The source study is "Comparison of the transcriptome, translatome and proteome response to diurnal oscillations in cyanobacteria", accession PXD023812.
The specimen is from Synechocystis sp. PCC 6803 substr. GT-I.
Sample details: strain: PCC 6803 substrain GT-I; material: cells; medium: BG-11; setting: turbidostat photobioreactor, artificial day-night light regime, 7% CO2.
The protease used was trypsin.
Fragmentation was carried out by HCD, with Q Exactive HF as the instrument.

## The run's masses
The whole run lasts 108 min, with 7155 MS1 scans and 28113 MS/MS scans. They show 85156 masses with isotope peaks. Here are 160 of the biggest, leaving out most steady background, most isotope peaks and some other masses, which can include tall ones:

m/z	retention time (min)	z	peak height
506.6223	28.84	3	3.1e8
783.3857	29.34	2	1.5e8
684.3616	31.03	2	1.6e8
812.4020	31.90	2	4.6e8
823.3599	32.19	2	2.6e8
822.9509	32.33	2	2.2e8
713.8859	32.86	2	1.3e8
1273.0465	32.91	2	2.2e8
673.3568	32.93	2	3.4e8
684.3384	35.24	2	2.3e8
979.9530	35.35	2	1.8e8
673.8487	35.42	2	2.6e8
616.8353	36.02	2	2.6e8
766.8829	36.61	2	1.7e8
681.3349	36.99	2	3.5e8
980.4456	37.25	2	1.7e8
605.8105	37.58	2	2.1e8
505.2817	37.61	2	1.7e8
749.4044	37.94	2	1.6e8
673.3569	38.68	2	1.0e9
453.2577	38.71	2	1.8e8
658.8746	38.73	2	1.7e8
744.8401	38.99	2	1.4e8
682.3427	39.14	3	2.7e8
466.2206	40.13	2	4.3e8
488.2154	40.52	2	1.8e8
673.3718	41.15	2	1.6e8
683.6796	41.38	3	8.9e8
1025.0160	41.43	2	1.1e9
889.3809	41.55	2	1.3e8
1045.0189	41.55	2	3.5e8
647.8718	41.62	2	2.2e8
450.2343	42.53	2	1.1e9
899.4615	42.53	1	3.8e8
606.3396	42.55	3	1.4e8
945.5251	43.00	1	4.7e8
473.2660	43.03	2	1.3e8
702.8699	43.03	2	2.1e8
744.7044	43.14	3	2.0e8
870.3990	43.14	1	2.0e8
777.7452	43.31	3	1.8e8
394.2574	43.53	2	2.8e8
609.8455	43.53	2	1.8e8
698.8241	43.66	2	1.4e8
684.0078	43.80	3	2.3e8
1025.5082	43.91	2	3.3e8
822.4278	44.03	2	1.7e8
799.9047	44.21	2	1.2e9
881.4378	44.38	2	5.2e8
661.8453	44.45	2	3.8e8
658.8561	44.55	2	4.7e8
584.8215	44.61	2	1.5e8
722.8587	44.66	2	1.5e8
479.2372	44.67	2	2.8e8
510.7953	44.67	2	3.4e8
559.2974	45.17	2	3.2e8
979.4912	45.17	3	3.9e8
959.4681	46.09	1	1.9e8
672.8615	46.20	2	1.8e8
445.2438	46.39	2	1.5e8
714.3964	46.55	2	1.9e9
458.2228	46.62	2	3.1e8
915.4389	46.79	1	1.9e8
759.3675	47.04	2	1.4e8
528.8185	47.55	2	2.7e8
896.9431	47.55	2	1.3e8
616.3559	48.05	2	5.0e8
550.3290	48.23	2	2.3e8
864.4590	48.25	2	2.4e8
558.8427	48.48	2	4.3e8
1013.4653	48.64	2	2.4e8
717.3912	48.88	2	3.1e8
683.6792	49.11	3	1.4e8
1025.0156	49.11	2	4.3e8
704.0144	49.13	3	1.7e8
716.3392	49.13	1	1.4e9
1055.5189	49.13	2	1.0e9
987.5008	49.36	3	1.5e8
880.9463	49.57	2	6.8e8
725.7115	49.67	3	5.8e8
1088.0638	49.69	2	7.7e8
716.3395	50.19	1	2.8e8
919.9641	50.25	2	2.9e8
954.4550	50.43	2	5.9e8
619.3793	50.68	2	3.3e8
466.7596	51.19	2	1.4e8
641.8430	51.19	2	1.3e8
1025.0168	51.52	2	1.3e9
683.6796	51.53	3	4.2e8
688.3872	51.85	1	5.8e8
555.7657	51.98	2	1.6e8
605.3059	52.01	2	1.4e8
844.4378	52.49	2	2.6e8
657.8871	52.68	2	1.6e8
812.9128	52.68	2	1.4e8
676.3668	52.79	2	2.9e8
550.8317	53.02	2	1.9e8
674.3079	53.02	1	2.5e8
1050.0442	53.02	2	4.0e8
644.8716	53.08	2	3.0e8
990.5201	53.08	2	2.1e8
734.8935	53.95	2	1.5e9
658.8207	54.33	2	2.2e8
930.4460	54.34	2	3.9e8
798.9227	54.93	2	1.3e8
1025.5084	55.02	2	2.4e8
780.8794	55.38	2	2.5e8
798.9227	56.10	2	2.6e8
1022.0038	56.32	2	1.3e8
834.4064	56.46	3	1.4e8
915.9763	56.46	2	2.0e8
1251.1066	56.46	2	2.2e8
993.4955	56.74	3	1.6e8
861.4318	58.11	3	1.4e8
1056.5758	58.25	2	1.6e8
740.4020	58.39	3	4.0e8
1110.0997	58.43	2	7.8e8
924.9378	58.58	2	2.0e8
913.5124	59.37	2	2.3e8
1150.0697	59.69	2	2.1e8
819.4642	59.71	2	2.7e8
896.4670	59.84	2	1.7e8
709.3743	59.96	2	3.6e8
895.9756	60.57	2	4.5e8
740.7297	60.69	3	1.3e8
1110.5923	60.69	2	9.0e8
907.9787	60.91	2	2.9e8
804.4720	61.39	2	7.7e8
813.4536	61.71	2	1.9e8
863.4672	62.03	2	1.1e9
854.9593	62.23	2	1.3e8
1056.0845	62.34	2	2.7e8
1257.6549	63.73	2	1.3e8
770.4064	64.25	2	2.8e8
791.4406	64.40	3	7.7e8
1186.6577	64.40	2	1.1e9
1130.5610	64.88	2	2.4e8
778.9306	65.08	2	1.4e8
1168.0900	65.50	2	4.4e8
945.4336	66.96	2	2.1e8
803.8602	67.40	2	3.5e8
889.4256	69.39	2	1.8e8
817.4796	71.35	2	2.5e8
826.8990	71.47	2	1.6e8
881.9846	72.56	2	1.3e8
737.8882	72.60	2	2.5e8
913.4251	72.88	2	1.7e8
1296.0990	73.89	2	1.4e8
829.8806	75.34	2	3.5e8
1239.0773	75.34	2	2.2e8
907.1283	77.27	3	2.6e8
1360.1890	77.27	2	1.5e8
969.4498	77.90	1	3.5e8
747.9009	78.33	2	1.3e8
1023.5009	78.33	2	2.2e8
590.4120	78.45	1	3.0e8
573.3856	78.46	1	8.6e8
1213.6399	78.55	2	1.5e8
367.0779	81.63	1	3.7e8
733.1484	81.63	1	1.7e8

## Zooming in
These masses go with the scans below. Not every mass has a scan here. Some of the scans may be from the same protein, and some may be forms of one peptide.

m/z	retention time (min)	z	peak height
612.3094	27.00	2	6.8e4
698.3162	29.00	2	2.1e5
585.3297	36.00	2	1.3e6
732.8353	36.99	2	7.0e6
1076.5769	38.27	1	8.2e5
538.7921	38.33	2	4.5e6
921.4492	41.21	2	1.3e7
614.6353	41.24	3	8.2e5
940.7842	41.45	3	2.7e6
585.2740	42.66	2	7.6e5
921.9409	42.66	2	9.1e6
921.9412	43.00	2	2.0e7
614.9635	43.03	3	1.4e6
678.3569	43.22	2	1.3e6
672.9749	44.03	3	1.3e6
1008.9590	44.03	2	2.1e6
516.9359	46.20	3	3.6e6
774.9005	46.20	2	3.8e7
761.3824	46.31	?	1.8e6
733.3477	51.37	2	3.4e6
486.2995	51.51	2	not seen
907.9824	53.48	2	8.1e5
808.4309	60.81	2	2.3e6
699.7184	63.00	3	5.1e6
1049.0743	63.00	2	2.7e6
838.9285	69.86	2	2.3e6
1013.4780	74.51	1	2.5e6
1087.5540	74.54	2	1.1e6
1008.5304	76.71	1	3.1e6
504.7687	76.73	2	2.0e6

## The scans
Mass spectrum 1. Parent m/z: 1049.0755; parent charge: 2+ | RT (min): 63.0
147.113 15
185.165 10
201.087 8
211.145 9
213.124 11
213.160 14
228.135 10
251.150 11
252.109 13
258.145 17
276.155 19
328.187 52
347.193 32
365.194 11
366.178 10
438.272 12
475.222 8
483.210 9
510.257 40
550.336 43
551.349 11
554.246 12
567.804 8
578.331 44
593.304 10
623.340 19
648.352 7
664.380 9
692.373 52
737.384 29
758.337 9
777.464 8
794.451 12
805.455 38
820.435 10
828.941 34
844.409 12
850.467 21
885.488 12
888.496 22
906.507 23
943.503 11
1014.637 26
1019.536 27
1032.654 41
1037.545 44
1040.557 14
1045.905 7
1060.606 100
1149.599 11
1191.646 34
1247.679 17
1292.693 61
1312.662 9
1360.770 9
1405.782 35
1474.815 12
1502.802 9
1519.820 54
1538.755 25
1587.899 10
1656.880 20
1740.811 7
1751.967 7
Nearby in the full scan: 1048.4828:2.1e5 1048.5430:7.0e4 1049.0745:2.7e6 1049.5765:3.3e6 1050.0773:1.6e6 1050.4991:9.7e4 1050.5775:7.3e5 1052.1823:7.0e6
Interpretation: LVDLHNLTMPILNLYAEK [near certain]
Protein: Poly(3-hydroxyalkanoate) polymerase subunit PhaC (phaC, P73390)
What each peak is: {"147.113": "y1", "276.155": "y2", "347.193": "y3", "510.257": "y4", "623.340": "y5", "737.384": "y6", "850.467": "y7", "1060.606": "y9", "1191.646": "y10", "1292.693": "y11", "1405.782": "y12", "1519.820": "y13", "1656.880": "y14", "828.941": "y14 2+", "885.488": "y15 2+", "213.160": "b2", "328.187": "b3", "578.331": "b5", "692.373": "b6", "805.455": "b7", "906.507": "b8", "1037.545": "b9", "567.804": "b10 2+", "1247.679": "b11", "1360.770": "b12", "1474.815": "b13", "1587.899": "b14", "794.451": "b14 2+", "258.145": "y2-H2O", "1502.802": "y13-NH3", "820.435": "y14-NH3 2+", "1751.967": "y15-H2O", "888.496": "b8-H2O", "1019.536": "b9-H2O", "185.165": "a2", "550.336": "a5", "664.380": "a6", "777.464": "a7", "1040.557": "p-NH3 2+", "201.087": "int. AE", "211.145": "int. PI", "228.135": "int. NL", "251.150": "int. LH", "252.109": "int. HN", "365.194": "int. LHN", "366.178": "int. DLH", "438.272": "int. PILN"}

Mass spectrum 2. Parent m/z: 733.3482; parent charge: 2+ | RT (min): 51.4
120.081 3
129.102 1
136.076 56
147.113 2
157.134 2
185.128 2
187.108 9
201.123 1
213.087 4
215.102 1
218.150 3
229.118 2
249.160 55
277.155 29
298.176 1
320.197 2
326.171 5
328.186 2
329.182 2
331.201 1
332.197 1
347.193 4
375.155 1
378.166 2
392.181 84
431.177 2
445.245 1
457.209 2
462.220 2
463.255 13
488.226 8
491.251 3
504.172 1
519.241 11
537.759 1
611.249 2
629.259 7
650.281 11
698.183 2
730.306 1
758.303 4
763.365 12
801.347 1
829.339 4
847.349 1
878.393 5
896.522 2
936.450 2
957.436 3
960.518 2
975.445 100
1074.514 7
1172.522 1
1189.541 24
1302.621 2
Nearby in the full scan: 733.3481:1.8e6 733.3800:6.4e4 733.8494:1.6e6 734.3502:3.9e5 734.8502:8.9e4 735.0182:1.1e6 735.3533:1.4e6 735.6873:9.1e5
Interpretation: YLDVPDIMGDEAK [near certain]
Protein: Poly(3-hydroxyalkanoate) polymerase subunit PhaC (phaC, P73390)
What each peak is: {"147.113": "y1", "218.150": "y2", "347.193": "y3", "462.220": "y4", "519.241": "y5", "650.281": "y6", "763.365": "y7", "878.393": "y8", "975.445": "y9", "488.226": "y9 2+", "1074.514": "y10", "537.759": "y10 2+", "1189.541": "y11", "1302.621": "y12", "277.155": "b2", "392.181": "b3", "491.251": "b4", "129.102": "y1-H2O", "201.123": "y2-NH3", "329.182": "y3-H2O", "957.436": "y9-H2O", "1172.522": "y11-NH3", "249.160": "a2", "463.255": "a4", "187.108": "int. DV-CO", "213.087": "int. PD", "215.102": "int. DV", "229.118": "int. LD", "326.171": "int. PDI", "328.186": "int. LDV", "457.209": "int. PDIM", "629.259": "int. PDIMGD", "136.076": "immonium Y"}

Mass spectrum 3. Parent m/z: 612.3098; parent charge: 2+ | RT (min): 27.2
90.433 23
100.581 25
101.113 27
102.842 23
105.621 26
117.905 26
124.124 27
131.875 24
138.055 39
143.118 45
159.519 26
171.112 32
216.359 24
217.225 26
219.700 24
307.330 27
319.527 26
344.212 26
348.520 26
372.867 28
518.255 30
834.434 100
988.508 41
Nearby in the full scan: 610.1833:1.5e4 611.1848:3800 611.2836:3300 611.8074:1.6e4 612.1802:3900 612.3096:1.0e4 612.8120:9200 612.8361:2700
Interpretation: no reliable match

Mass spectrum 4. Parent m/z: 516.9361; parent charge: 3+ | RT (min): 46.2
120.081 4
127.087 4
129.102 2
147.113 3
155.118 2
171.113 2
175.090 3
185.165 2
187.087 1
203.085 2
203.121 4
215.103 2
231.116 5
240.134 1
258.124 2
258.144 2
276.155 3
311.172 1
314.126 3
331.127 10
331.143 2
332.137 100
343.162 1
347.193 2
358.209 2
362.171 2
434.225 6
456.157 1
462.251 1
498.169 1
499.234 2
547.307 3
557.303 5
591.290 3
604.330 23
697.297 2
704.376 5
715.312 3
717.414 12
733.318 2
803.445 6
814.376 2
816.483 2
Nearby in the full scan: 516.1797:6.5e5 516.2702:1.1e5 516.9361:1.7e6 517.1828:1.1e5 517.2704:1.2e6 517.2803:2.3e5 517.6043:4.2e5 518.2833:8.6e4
Interpretation: AMQVDTSVLGLSAEK [near certain]
Protein: Glucose-1-phosphate adenylyltransferase (glgC, P52415)
What each peak is: {"147.113": "y1", "276.155": "y2", "347.193": "y3", "434.225": "y4", "547.307": "y5", "604.330": "y6", "717.414": "y7", "816.483": "y8", "203.085": "b2", "331.143": "b3", "733.318": "b7", "129.102": "y1-H2O", "258.144": "y2-H2O", "715.312": "b7-H2O", "814.376": "b8-H2O", "175.090": "a2", "343.162": "int. QVD"}

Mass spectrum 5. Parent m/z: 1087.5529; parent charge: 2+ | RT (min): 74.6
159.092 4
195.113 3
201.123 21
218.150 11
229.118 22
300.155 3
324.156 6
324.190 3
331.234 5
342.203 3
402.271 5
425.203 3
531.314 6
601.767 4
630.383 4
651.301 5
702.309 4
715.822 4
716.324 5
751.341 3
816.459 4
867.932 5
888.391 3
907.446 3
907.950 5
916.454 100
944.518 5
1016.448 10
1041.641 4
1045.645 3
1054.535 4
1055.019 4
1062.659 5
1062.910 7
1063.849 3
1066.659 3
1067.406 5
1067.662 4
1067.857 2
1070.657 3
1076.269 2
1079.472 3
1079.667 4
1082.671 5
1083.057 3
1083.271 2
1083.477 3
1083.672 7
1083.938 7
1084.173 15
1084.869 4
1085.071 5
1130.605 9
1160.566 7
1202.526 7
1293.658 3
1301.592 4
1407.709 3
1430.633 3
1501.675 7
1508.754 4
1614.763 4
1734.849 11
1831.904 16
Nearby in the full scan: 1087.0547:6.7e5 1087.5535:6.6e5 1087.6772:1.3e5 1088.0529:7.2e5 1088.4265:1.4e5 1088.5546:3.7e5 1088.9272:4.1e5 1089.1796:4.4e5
Interpretation: DILPPETNYWQWVEAIAK with an M+1 precursor [near certain]
Protein: Histidine--tRNA ligase (hisS, Q55653)
What each peak is: {"218.150": "y2", "331.234": "y3", "402.271": "y4", "531.314": "y5", "630.383": "y6", "816.459": "y7", "944.518": "y8", "1130.605": "y9", "1293.658": "y10", "1407.709": "y11", "1508.754": "y12", "1734.849": "y14", "867.932": "y14 2+", "1831.904": "y15", "916.454": "y15 2+", "229.118": "b2", "342.203": "b3", "907.446": "y15-H2O 2+", "907.950": "y15-NH3 2+", "324.190": "b3-H2O", "201.123": "a2", "195.113": "int. PP", "300.155": "int. VEA", "324.156": "int. PPE", "425.203": "int. PPET", "702.309": "int. PPETNY", "159.092": "immonium W"}

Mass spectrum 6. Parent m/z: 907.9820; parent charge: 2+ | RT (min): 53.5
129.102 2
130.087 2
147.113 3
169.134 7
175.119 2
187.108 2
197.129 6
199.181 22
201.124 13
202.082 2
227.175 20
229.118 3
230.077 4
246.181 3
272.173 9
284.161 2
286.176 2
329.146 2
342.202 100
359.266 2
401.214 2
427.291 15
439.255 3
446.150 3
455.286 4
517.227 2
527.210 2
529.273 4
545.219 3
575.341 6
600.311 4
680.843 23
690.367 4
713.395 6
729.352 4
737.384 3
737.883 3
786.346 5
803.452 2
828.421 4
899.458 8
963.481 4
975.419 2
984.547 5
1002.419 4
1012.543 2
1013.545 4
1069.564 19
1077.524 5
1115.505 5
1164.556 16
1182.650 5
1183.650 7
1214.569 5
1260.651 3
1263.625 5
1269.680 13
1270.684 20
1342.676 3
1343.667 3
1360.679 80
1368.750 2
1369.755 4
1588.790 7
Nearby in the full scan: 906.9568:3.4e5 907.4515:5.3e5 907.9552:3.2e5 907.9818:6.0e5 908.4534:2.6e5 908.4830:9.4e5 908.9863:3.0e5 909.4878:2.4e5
Interpretation: LIDIPVSNC[Carbamidomethyl]IN[Deamidated]SEIVK [near certain]
Protein: Glucose-1-phosphate adenylyltransferase (glgC, P52415)
What each peak is: {"147.113": "y1", "246.181": "y2", "359.266": "y3", "575.341": "y5", "690.367": "y6", "803.452": "y7", "963.481": "y8", "1077.524": "y9", "1164.556": "y10", "1263.625": "y11", "1360.679": "y12", "680.843": "y12 2+", "737.384": "y13 2+", "1588.790": "y14", "227.175": "b2", "342.202": "b3", "455.286": "b4", "129.102": "y1-H2O", "130.087": "y1-NH3", "1342.676": "y12-H2O", "199.181": "a2", "427.291": "a4", "169.134": "int. PV-CO", "187.108": "int. VS", "197.129": "int. PV", "201.124": "int. ID-CO", "202.082": "int. SN", "229.118": "int. ID", "284.161": "int. PVS", "439.255": "int. IDIP", "737.883": "y13 2+ iso1"}

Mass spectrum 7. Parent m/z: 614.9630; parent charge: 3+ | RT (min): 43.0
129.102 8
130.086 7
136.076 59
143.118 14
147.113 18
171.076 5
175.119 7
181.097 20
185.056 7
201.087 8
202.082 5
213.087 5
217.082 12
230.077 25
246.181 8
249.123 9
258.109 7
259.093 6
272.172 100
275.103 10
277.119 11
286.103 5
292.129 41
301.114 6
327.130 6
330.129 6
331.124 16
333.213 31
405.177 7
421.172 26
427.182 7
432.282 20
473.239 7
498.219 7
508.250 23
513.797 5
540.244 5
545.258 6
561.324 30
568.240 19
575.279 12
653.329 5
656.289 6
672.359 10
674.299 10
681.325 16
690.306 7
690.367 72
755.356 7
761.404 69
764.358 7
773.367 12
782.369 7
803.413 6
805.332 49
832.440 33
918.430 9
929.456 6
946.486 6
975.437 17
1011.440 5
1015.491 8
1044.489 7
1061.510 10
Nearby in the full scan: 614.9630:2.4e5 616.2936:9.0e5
Interpretation: YQEFLTN[Deamidated]NAAEEVSVK [very likely]; or YQEFLTNN[Deamidated]AAEEVSVK [long shot]
These differ only in where the modification sits.
Protein: Small ribosomal subunit protein bS6 (rpsF, P73636)
What each peak is (first sequence): {"147.113": "y1", "246.181": "y2", "333.213": "y3", "432.282": "y4", "561.324": "y5", "690.367": "y6", "761.404": "y7", "832.440": "y8", "946.486": "y9", "1061.510": "y10", "292.129": "b2", "421.172": "b3", "568.240": "b4", "681.325": "b5", "782.369": "b6", "1011.440": "b8", "129.102": "y1-H2O", "130.086": "y1-NH3", "672.359": "y6-H2O", "929.456": "y9-NH3", "1044.489": "y10-NH3", "275.103": "b2-NH3", "764.358": "b6-H2O", "540.244": "a4", "653.329": "a5", "201.087": "int. AE", "202.082": "int. N[Deamidated]N-CO", "217.082": "int. TN[Deamidated]", "230.077": "int. N[Deamidated]N", "249.123": "int. EF-CO", "258.109": "int. QE", "259.093": "int. EE", "277.119": "int. EF", "301.114": "int. N[Deamidated]NA", "330.129": "int. AEE", "331.124": "int. TN[Deamidated]N", "405.177": "int. QEF", "136.076": "immonium Y"}

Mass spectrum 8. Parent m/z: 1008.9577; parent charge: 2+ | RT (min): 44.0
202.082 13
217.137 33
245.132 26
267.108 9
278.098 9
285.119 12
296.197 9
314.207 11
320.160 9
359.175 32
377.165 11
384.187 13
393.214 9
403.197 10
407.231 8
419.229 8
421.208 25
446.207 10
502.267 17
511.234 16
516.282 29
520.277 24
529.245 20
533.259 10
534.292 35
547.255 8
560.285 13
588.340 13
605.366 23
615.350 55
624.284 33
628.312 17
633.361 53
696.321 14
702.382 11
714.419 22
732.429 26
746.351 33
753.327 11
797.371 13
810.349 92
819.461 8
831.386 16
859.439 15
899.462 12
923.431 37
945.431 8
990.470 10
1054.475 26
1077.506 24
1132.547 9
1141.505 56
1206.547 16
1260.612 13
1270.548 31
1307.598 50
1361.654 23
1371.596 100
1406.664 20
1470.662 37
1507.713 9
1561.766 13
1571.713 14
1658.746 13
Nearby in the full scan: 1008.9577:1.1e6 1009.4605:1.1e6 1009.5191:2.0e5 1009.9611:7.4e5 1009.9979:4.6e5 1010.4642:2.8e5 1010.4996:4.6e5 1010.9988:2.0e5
Interpretation: MLNSTVTESMIGEGC[Carbamidomethyl]M[Oxidation]IK [near certain]
Protein: Glucose-1-phosphate adenylyltransferase (glgC, P52415)
What each peak is: {"407.231": "y3", "624.284": "y5", "753.327": "y6", "810.349": "y7", "923.431": "y8", "1054.475": "y9", "1141.505": "y10", "1270.548": "y11", "1371.596": "y12", "1470.662": "y13", "1571.713": "y14", "1658.746": "y15", "245.132": "b2", "359.175": "b3", "446.207": "b4", "547.255": "b5", "560.285": "y5-CH4SO", "746.351": "y7-CH4SO", "859.439": "y8-CH4SO", "990.470": "y9-CH4SO", "1077.506": "y10-CH4SO", "1206.547": "y11-CH4SO", "1307.598": "y12-CH4SO", "1406.664": "y13-CH4SO", "1507.713": "y14-CH4SO", "529.245": "b5-H2O", "628.312": "b6-H2O", "945.431": "b9-H2O", "217.137": "a2", "202.082": "int. NS"}

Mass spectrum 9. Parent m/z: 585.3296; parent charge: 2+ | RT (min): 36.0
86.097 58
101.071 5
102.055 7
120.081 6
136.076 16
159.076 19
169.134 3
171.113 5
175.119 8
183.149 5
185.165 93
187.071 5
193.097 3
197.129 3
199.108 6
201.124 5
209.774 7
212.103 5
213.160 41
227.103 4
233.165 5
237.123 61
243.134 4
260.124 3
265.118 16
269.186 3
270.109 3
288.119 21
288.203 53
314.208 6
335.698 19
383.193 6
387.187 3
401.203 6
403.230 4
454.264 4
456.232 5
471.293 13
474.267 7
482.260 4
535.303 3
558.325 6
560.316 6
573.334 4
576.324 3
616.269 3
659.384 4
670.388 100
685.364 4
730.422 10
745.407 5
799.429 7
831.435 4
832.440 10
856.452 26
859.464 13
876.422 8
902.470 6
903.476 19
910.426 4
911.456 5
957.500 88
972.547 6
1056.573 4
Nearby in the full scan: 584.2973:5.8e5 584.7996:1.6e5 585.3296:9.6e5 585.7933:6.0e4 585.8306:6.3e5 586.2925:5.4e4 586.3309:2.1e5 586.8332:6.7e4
Interpretation: LVTGEPVADLR [near certain]
Protein: 3-phosphoshikimate 1-carboxyvinyltransferase (aroA, Q59975)
What each peak is: {"175.119": "y1", "288.203": "y2", "403.230": "y3", "474.267": "y4", "573.334": "y5", "670.388": "y6", "335.698": "y6 2+", "799.429": "y7", "856.452": "y8", "957.500": "y9", "1056.573": "y10", "213.160": "b2", "314.208": "b3", "482.260": "b5-H2O", "185.165": "a2", "576.324": "p-H2O 2+", "159.076": "int. TG", "169.134": "int. PV-CO", "171.113": "int. VA", "187.071": "int. GE", "197.129": "int. PV", "199.108": "int. EP-CO", "201.124": "int. VT", "227.103": "int. EP", "270.109": "int. TGE-H2O", "288.119": "int. TGE", "383.193": "int. GEPV", "387.187": "int. VTGE", "86.097": "immonium L/I", "102.055": "immonium E"}

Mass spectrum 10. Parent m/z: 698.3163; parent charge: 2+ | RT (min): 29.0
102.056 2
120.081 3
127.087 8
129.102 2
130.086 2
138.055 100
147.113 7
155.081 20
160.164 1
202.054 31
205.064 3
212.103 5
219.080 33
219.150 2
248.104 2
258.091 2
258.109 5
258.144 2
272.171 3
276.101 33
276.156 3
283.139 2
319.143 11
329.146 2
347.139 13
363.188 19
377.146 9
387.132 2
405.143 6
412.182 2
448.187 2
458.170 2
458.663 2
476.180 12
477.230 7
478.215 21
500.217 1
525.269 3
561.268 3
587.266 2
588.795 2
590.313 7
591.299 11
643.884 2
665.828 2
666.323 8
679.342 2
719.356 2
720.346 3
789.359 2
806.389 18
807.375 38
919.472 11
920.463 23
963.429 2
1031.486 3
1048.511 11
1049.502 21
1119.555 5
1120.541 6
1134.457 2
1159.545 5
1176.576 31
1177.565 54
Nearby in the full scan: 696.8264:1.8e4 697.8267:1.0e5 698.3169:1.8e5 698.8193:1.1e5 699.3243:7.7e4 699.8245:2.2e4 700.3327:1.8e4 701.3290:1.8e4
Interpretation: AM[Oxidation]GAEISELN[Deamidated]SEK [very likely]
Protein: 3-phosphoshikimate 1-carboxyvinyltransferase (aroA, Q59975)
What each peak is: {"147.113": "y1", "276.156": "y2", "363.188": "y3", "478.215": "y4", "591.299": "y5", "720.346": "y6", "807.375": "y7", "920.463": "y8", "1049.502": "y9", "1120.541": "y10", "1177.565": "y11", "219.080": "b2", "276.101": "b3", "347.139": "b4", "476.180": "b5", "129.102": "y1-H2O", "130.086": "y1-NH3", "258.144": "y2-H2O", "789.359": "y7-H2O", "1031.486": "y9-H2O", "1159.545": "y11-H2O", "155.081": "b2-CH4SO", "212.103": "b3-CH4SO", "258.091": "b3-H2O", "283.139": "b4-CH4SO", "412.182": "b5-CH4SO", "458.170": "b5-H2O", "525.269": "b6-CH4SO", "248.104": "a3", "319.143": "a4", "448.187": "a5", "666.323": "p-CH4SO 2+", "205.064": "int. M[Oxidation]G", "258.109": "int. GAE", "405.143": "int. M[Oxidation]GAE", "102.056": "immonium E"}

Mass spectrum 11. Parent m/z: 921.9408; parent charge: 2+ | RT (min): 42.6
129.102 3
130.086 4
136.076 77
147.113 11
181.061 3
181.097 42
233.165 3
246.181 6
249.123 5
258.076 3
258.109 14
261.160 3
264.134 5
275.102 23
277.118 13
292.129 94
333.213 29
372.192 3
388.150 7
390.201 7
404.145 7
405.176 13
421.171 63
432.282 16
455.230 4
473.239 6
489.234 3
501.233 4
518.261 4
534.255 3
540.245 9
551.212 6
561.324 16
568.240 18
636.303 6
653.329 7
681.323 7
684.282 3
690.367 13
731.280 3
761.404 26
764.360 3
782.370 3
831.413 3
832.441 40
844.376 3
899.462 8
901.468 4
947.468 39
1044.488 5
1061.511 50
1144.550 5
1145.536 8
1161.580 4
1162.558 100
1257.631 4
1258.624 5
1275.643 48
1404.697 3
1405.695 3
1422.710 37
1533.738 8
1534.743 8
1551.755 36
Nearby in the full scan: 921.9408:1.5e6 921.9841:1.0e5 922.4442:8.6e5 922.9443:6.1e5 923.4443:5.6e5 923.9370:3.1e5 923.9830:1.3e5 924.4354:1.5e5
The same neutral mass as scan 7, at another charge and at about the same time. A modification may sit on another residue here, which would move the fragments between the two sites. The peaks in common include scan 7's y2, y3, y4, y5, y6, y7, y8 and y10.
Interpretation: YQEFLTNN[Deamidated]AAEEVSVK [near certain]
Protein: Small ribosomal subunit protein bS6 (rpsF, P73636)
What each peak is: {"147.113": "y1", "246.181": "y2", "333.213": "y3", "432.282": "y4", "561.324": "y5", "690.367": "y6", "761.404": "y7", "832.441": "y8", "947.468": "y9", "1061.511": "y10", "1162.558": "y11", "1275.643": "y12", "1422.710": "y13", "1551.755": "y14", "292.129": "b2", "421.171": "b3", "568.240": "b4", "681.323": "b5", "782.370": "b6", "129.102": "y1-H2O", "130.086": "y1-NH3", "1044.488": "y10-NH3", "1144.550": "y11-H2O", "1145.536": "y11-NH3", "1257.631": "y12-H2O", "1258.624": "y12-NH3", "1404.697": "y13-H2O", "1405.695": "y13-NH3", "1533.738": "y14-H2O", "275.102": "b2-NH3", "404.145": "b3-NH3", "551.212": "b4-NH3", "764.360": "b6-H2O", "264.134": "a2", "540.245": "a4", "653.329": "a5", "233.165": "int. FL-CO", "249.123": "int. EF-CO", "258.109": "int. QE", "261.160": "int. FL", "277.118": "int. EF", "372.192": "int. EFL-H2O", "390.201": "int. EFL", "405.176": "int. QEF", "518.261": "int. QEFL", "136.076": "immonium Y", "1534.743": "y14-H2O iso1"}

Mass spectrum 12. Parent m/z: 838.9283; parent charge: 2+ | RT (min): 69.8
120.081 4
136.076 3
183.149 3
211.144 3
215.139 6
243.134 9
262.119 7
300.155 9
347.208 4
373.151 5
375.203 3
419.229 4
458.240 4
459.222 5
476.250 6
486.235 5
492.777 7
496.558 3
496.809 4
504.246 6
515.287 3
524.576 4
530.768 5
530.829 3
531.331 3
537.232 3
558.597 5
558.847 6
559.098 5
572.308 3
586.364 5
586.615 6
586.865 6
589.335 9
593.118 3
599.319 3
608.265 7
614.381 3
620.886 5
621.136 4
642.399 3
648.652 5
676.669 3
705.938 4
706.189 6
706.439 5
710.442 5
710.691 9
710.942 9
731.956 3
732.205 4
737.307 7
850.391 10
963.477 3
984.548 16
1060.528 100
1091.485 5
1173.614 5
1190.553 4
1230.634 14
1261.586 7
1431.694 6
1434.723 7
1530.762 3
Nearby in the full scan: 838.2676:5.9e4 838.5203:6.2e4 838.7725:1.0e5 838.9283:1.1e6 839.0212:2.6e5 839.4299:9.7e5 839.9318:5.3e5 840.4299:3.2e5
Interpretation: LEGFGLPILEAMAC[Carbamidomethyl]R [near certain]
Protein: Sll5048 protein (sll5048, Q6ZET2)
What each peak is: {"537.232": "y4", "608.265": "y5", "737.307": "y6", "850.391": "y7", "963.477": "y8", "1060.528": "y9", "530.768": "y9 2+", "1173.614": "y10", "1230.634": "y11", "1434.723": "y13", "243.134": "b2", "300.155": "b3", "504.246": "b5", "486.235": "b5-H2O", "599.319": "b6-H2O", "215.139": "a2", "476.250": "a5", "183.149": "int. LP-CO", "211.144": "int. LP", "262.119": "int. GFG", "375.203": "int. GFGL", "120.081": "immonium F"}

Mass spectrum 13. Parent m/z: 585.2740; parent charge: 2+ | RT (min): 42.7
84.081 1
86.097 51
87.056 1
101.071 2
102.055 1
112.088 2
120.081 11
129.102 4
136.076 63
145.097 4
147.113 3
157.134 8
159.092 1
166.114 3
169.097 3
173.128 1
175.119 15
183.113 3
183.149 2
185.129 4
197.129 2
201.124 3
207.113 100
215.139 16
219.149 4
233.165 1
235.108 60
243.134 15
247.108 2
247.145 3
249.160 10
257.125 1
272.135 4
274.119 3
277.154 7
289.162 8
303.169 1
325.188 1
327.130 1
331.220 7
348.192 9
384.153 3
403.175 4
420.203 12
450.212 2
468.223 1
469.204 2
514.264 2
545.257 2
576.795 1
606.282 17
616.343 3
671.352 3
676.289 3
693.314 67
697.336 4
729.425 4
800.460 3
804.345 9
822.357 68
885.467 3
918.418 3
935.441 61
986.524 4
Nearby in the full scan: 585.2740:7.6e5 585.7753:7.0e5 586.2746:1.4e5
Interpretation: AYLESWMNR [near certain]
Protein: Slr1302 protein (slr1302, P72840)
What each peak is: {"175.119": "y1", "289.162": "y2", "420.203": "y3", "606.282": "y4", "693.314": "y5", "822.357": "y6", "935.441": "y7", "468.223": "y7 2+", "235.108": "b2", "348.192": "b3", "272.135": "y2-NH3", "403.175": "y3-NH3", "676.289": "y5-NH3", "804.345": "y6-H2O", "918.418": "y7-NH3", "207.113": "a2", "215.139": "int. LE-CO", "243.134": "int. LE", "249.160": "int. YL-CO", "274.119": "int. SW", "277.154": "int. YL", "86.097": "immonium L/I", "87.056": "immonium N", "102.055": "immonium E", "112.088": "immonium R-NH3", "136.076": "immonium Y", "159.092": "immonium W"}

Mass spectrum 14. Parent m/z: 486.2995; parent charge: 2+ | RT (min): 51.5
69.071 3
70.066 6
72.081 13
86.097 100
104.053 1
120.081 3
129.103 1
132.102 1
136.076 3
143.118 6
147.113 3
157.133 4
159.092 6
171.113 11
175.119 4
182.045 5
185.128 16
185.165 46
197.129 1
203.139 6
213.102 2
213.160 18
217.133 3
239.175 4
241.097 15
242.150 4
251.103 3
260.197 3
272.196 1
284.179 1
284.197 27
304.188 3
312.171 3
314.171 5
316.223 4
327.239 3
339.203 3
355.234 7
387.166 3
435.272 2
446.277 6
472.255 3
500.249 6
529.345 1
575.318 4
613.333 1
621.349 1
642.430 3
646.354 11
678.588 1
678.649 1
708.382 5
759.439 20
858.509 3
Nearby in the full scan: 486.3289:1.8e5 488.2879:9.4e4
Interpretation: IVIAEWLK [near certain]
Protein: Sll5048 protein (sll5048, Q6ZET2)
What each peak is: {"147.113": "y1", "260.197": "y2", "446.277": "y3", "575.318": "y4", "646.354": "y5", "759.439": "y6", "858.509": "y7", "213.160": "b2", "129.103": "y1-H2O", "185.165": "a2", "157.133": "int. IA-CO", "185.128": "int. IA", "284.197": "int. VIA", "314.171": "int. IAE", "387.166": "int. AEW", "500.249": "int. IAEW", "72.081": "immonium V", "86.097": "immonium L/I", "159.092": "immonium W"}

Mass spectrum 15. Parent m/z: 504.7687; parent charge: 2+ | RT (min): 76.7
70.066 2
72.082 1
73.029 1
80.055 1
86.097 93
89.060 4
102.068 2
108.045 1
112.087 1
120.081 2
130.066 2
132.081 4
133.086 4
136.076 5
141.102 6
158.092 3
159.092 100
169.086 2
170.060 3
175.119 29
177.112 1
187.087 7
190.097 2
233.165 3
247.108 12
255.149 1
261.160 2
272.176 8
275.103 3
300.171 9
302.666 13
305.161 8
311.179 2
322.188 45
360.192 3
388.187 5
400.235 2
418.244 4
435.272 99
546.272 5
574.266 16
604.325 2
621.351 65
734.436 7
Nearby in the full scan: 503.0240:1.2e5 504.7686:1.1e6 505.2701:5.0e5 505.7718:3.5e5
Interpretation: [Gln->pyro-Glu]-QYLWLFR [near certain]
Protein: Glucose-1-phosphate adenylyltransferase (glgC, P52415)
What each peak is: {"175.119": "y1", "322.188": "y2", "435.272": "y3", "621.351": "y4", "311.179": "y4 2+", "734.436": "y5", "275.103": "b2", "388.187": "b3", "574.266": "b4", "158.092": "y1-NH3", "305.161": "y2-NH3", "418.244": "y3-NH3", "604.325": "y4-NH3", "302.666": "y4-NH3 2+", "247.108": "a2", "360.192": "a3", "546.272": "a4", "233.165": "int. LF-CO", "261.160": "int. LF", "272.176": "int. LW-CO", "300.171": "int. LW", "86.097": "immonium L/I", "112.087": "immonium R-NH3", "120.081": "immonium F", "136.076": "immonium Y", "159.092": "immonium W"}

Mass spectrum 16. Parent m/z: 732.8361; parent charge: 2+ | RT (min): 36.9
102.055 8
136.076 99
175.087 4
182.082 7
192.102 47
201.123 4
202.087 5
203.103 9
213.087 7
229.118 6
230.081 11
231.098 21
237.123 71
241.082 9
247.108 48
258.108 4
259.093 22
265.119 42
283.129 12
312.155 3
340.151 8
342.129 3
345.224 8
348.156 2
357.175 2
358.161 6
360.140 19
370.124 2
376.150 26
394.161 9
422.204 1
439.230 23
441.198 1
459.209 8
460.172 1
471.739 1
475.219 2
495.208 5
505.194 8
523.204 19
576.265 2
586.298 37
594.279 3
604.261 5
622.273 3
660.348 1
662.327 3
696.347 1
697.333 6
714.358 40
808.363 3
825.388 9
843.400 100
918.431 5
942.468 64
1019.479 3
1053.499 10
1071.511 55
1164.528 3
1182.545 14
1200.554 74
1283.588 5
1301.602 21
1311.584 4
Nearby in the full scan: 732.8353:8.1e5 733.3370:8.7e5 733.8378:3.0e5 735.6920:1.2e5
Interpretation: YTEEVEQFRTY [near certain]
Protein: Carboxysome shell protein CcmK2 (ccmK2, P72761)
What each peak is: {"182.082": "y1", "283.129": "y2", "439.230": "y3", "586.298": "y4", "714.358": "y5", "843.400": "y6", "422.204": "y6 2+", "942.468": "y7", "471.739": "y7 2+", "1071.511": "y8", "1200.554": "y9", "1301.602": "y10", "265.119": "b2", "394.161": "b3", "523.204": "b4", "622.273": "b5", "1182.545": "b9", "1283.588": "b10", "696.347": "y5-H2O", "697.333": "y5-NH3", "825.388": "y6-H2O", "1053.499": "y8-H2O", "247.108": "b2-H2O", "376.150": "b3-H2O", "505.194": "b4-H2O", "604.261": "b5-H2O", "1164.528": "b9-H2O", "237.123": "a2", "495.208": "a4", "594.279": "a5", "201.123": "int. EV-CO", "203.103": "int. TE-CO", "213.087": "int. TE-H2O", "229.118": "int. EV", "231.098": "int. TE", "241.082": "int. EE-H2O", "258.108": "int. EQ", "259.093": "int. EE", "340.151": "int. EEV-H2O", "342.129": "int. TEE-H2O", "357.175": "int. VEQ", "358.161": "int. EEV", "360.140": "int. TEE", "459.209": "int. TEEV", "102.055": "immonium E", "136.076": "immonium Y"}

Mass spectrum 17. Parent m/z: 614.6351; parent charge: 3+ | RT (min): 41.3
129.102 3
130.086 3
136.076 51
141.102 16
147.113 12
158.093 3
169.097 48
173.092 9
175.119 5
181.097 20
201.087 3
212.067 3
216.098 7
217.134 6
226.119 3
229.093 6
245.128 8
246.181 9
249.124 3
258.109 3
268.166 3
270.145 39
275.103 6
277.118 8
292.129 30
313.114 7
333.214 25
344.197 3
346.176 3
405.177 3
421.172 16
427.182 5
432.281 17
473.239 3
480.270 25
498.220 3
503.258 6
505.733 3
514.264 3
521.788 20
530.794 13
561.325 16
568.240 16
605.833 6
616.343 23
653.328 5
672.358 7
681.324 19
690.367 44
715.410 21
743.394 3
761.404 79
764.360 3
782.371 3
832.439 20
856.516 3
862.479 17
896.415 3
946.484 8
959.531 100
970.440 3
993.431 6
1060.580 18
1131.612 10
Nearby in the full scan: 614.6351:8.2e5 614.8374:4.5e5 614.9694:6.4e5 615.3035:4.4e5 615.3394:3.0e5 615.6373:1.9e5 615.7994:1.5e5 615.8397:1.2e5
Relative to scan 11, the neutral mass is about 0.98 Da lighter. Shared peaks include scan 11's y1, y2, y3, y4, y5, y6, y7 and y8. Moved by the same mass: that scan's y9 to 946.484.
Interpretation: YQEFLTNNAAEEVSVK [near certain]
Protein: Small ribosomal subunit protein bS6 (rpsF, P73636)
What each peak is: {"147.113": "y1", "246.181": "y2", "333.214": "y3", "432.281": "y4", "561.325": "y5", "690.367": "y6", "761.404": "y7", "832.439": "y8", "946.484": "y9", "292.129": "b2", "421.172": "b3", "568.240": "b4", "681.324": "b5", "782.371": "b6", "896.415": "b7", "129.102": "y1-H2O", "130.086": "y1-NH3", "672.358": "y6-H2O", "743.394": "y7-H2O", "275.103": "b2-NH3", "764.360": "b6-H2O", "993.431": "b8-NH3", "653.328": "a5", "173.092": "int. AE-CO", "201.087": "int. AE", "216.098": "int. TN", "229.093": "int. NN", "249.124": "int. EF-CO", "258.109": "int. QE", "277.118": "int. EF", "405.177": "int. QEF", "136.076": "immonium Y"}

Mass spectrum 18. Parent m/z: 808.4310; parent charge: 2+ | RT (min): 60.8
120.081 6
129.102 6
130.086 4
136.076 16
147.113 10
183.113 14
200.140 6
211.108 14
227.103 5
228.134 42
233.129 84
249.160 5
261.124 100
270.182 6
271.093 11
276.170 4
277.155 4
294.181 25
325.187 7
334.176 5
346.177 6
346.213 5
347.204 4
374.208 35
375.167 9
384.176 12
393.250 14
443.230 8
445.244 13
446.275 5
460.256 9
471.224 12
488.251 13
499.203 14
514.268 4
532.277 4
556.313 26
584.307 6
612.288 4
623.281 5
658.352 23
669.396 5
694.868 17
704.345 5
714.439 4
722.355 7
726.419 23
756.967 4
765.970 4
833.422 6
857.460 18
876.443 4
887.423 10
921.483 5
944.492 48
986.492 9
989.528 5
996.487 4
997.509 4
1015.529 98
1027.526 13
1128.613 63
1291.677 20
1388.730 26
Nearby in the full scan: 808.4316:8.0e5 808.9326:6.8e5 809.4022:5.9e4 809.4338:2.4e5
Interpretation: LNPYIASMGIYVFK [near certain]
Protein: Glucose-1-phosphate adenylyltransferase (glgC, P52415)
What each peak is: {"147.113": "y1", "294.181": "y2", "393.250": "y3", "556.313": "y4", "669.396": "y5", "726.419": "y6", "857.460": "y7", "944.492": "y8", "1015.529": "y9", "1128.613": "y10", "1291.677": "y11", "1388.730": "y12", "694.868": "y12 2+", "228.134": "b2", "325.187": "b3", "488.251": "b4", "129.102": "y1-H2O", "130.086": "y1-NH3", "276.170": "y2-H2O", "277.155": "y2-NH3", "997.509": "y9-H2O", "211.108": "b2-NH3", "471.224": "b4-NH3", "584.307": "b5-NH3", "200.140": "a2", "460.256": "a4", "233.129": "int. PY-CO", "261.124": "int. PY", "334.176": "int. GIY", "374.208": "int. PYI", "375.167": "int. NPY", "445.244": "int. PYIA", "532.277": "int. PYIAS", "120.081": "immonium F", "136.076": "immonium Y"}

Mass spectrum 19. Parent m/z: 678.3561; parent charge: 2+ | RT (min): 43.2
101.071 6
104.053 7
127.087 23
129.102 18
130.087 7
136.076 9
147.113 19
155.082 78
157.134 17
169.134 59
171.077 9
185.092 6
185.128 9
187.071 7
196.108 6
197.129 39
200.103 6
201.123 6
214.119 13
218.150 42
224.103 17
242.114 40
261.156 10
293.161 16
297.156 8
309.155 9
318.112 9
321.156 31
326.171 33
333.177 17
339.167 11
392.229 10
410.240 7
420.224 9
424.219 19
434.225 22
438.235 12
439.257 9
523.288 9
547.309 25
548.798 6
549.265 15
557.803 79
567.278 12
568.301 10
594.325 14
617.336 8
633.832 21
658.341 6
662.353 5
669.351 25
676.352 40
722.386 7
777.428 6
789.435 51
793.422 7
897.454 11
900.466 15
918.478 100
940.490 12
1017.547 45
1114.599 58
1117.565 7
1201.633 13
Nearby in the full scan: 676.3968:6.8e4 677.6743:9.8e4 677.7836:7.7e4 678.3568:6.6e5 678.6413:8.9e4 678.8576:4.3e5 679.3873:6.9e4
Interpretation: not identified

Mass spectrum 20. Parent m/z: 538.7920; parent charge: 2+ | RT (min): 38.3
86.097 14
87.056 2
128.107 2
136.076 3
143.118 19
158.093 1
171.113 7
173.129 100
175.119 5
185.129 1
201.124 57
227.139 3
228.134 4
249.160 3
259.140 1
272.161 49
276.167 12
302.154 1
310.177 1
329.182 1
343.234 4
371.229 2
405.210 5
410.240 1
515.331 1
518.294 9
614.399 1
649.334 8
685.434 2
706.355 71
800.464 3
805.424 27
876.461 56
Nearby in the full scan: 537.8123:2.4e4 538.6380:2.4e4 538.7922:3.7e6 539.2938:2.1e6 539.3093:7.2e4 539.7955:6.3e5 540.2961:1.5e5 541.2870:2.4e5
Interpretation: SIAVGMIETR [near certain]
Protein: Carboxysome shell protein CcmK2 (ccmK2, P72761)
What each peak is: {"175.119": "y1", "276.167": "y2", "405.210": "y3", "518.294": "y4", "649.334": "y5", "706.355": "y6", "805.424": "y7", "876.461": "y8", "201.124": "b2", "272.161": "b3", "371.229": "b4", "158.093": "y1-NH3", "259.140": "y2-NH3", "410.240": "b5-H2O", "173.129": "a2", "343.234": "a4", "143.118": "int. AV-CO", "171.113": "int. AV", "185.129": "int. IA", "228.134": "int. AVG", "302.154": "int. GMI", "86.097": "immonium L/I"}

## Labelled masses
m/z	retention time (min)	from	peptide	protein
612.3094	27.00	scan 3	no label	-
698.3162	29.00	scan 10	AM[Oxidation]GAEISELN[Deamidated]SEK	aroA
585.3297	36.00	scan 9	LVTGEPVADLR	aroA
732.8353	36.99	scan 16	YTEEVEQFRTY	ccmK2
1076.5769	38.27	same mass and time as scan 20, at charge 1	SIAVGMIETR	ccmK2
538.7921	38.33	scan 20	SIAVGMIETR	ccmK2
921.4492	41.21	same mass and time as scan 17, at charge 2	YQEFLTNNAAEEVSVK	rpsF
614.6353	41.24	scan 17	YQEFLTNNAAEEVSVK	rpsF
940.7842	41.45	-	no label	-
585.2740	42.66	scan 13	AYLESWMNR	Slr1302 protein (P72840)
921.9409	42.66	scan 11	YQEFLTNN[Deamidated]AAEEVSVK	rpsF
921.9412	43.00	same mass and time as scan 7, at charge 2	YQEFLTN[Deamidated]NAAEEVSVK (site uncertain)	rpsF
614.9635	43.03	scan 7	YQEFLTN[Deamidated]NAAEEVSVK (site uncertain)	rpsF
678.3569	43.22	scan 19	no label	-
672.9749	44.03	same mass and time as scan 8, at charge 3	MLNSTVTESMIGEGC[Carbamidomethyl]M[Oxidation]IK	glgC
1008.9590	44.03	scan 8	MLNSTVTESMIGEGC[Carbamidomethyl]M[Oxidation]IK	glgC
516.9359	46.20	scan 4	AMQVDTSVLGLSAEK	glgC
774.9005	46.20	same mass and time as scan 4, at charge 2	AMQVDTSVLGLSAEK	glgC
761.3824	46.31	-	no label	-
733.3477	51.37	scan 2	YLDVPDIMGDEAK	phaC
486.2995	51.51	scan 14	IVIAEWLK	Sll5048 protein (Q6ZET2)
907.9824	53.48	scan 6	LIDIPVSNC[Carbamidomethyl]IN[Deamidated]SEIVK	glgC
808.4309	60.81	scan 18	LNPYIASMGIYVFK	glgC
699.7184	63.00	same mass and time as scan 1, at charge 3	LVDLHNLTMPILNLYAEK	phaC
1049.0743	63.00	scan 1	LVDLHNLTMPILNLYAEK	phaC
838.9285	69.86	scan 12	LEGFGLPILEAMAC[Carbamidomethyl]R	Sll5048 protein (Q6ZET2)
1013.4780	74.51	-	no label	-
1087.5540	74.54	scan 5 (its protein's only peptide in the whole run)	DILPPETNYWQWVEAIAK with an M+1 precursor	hisS (rests on one peptide)
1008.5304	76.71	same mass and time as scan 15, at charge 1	[Gln->pyro-Glu]-QYLWLFR	glgC
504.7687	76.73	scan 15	[Gln->pyro-Glu]-QYLWLFR	glgC

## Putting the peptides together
- Scans 1 and 2: 2 peptides of Poly(3-hydroxyalkanoate) polymerase subunit PhaC (phaC, P73390). These scans cover residues 247-259 and 305-322 of its 378 residues.
- Scans 4, 6, 8, 15 and 18: 5 peptides of Glucose-1-phosphate adenylyltransferase (glgC, P52415). These scans cover residues 47-62, 116-122, 196-210, 213-226 and 311-328 of its 439 residues.
- Scans 9 and 10: 2 peptides of 3-phosphoshikimate 1-carboxyvinyltransferase (aroA, Q59975). These scans cover residues 73-85 and 302-312 of its 447 residues.
- Scans 12 and 14: 2 peptides of Sll5048 protein (sll5048, Q6ZET2). These scans cover residues 144-151 and 264-278 of its 362 residues.
- Scans 16 and 20: 2 peptides of Carboxysome shell protein CcmK2 (ccmK2, P72761). These scans cover residues 2-11 and 93-103 of its 103 residues.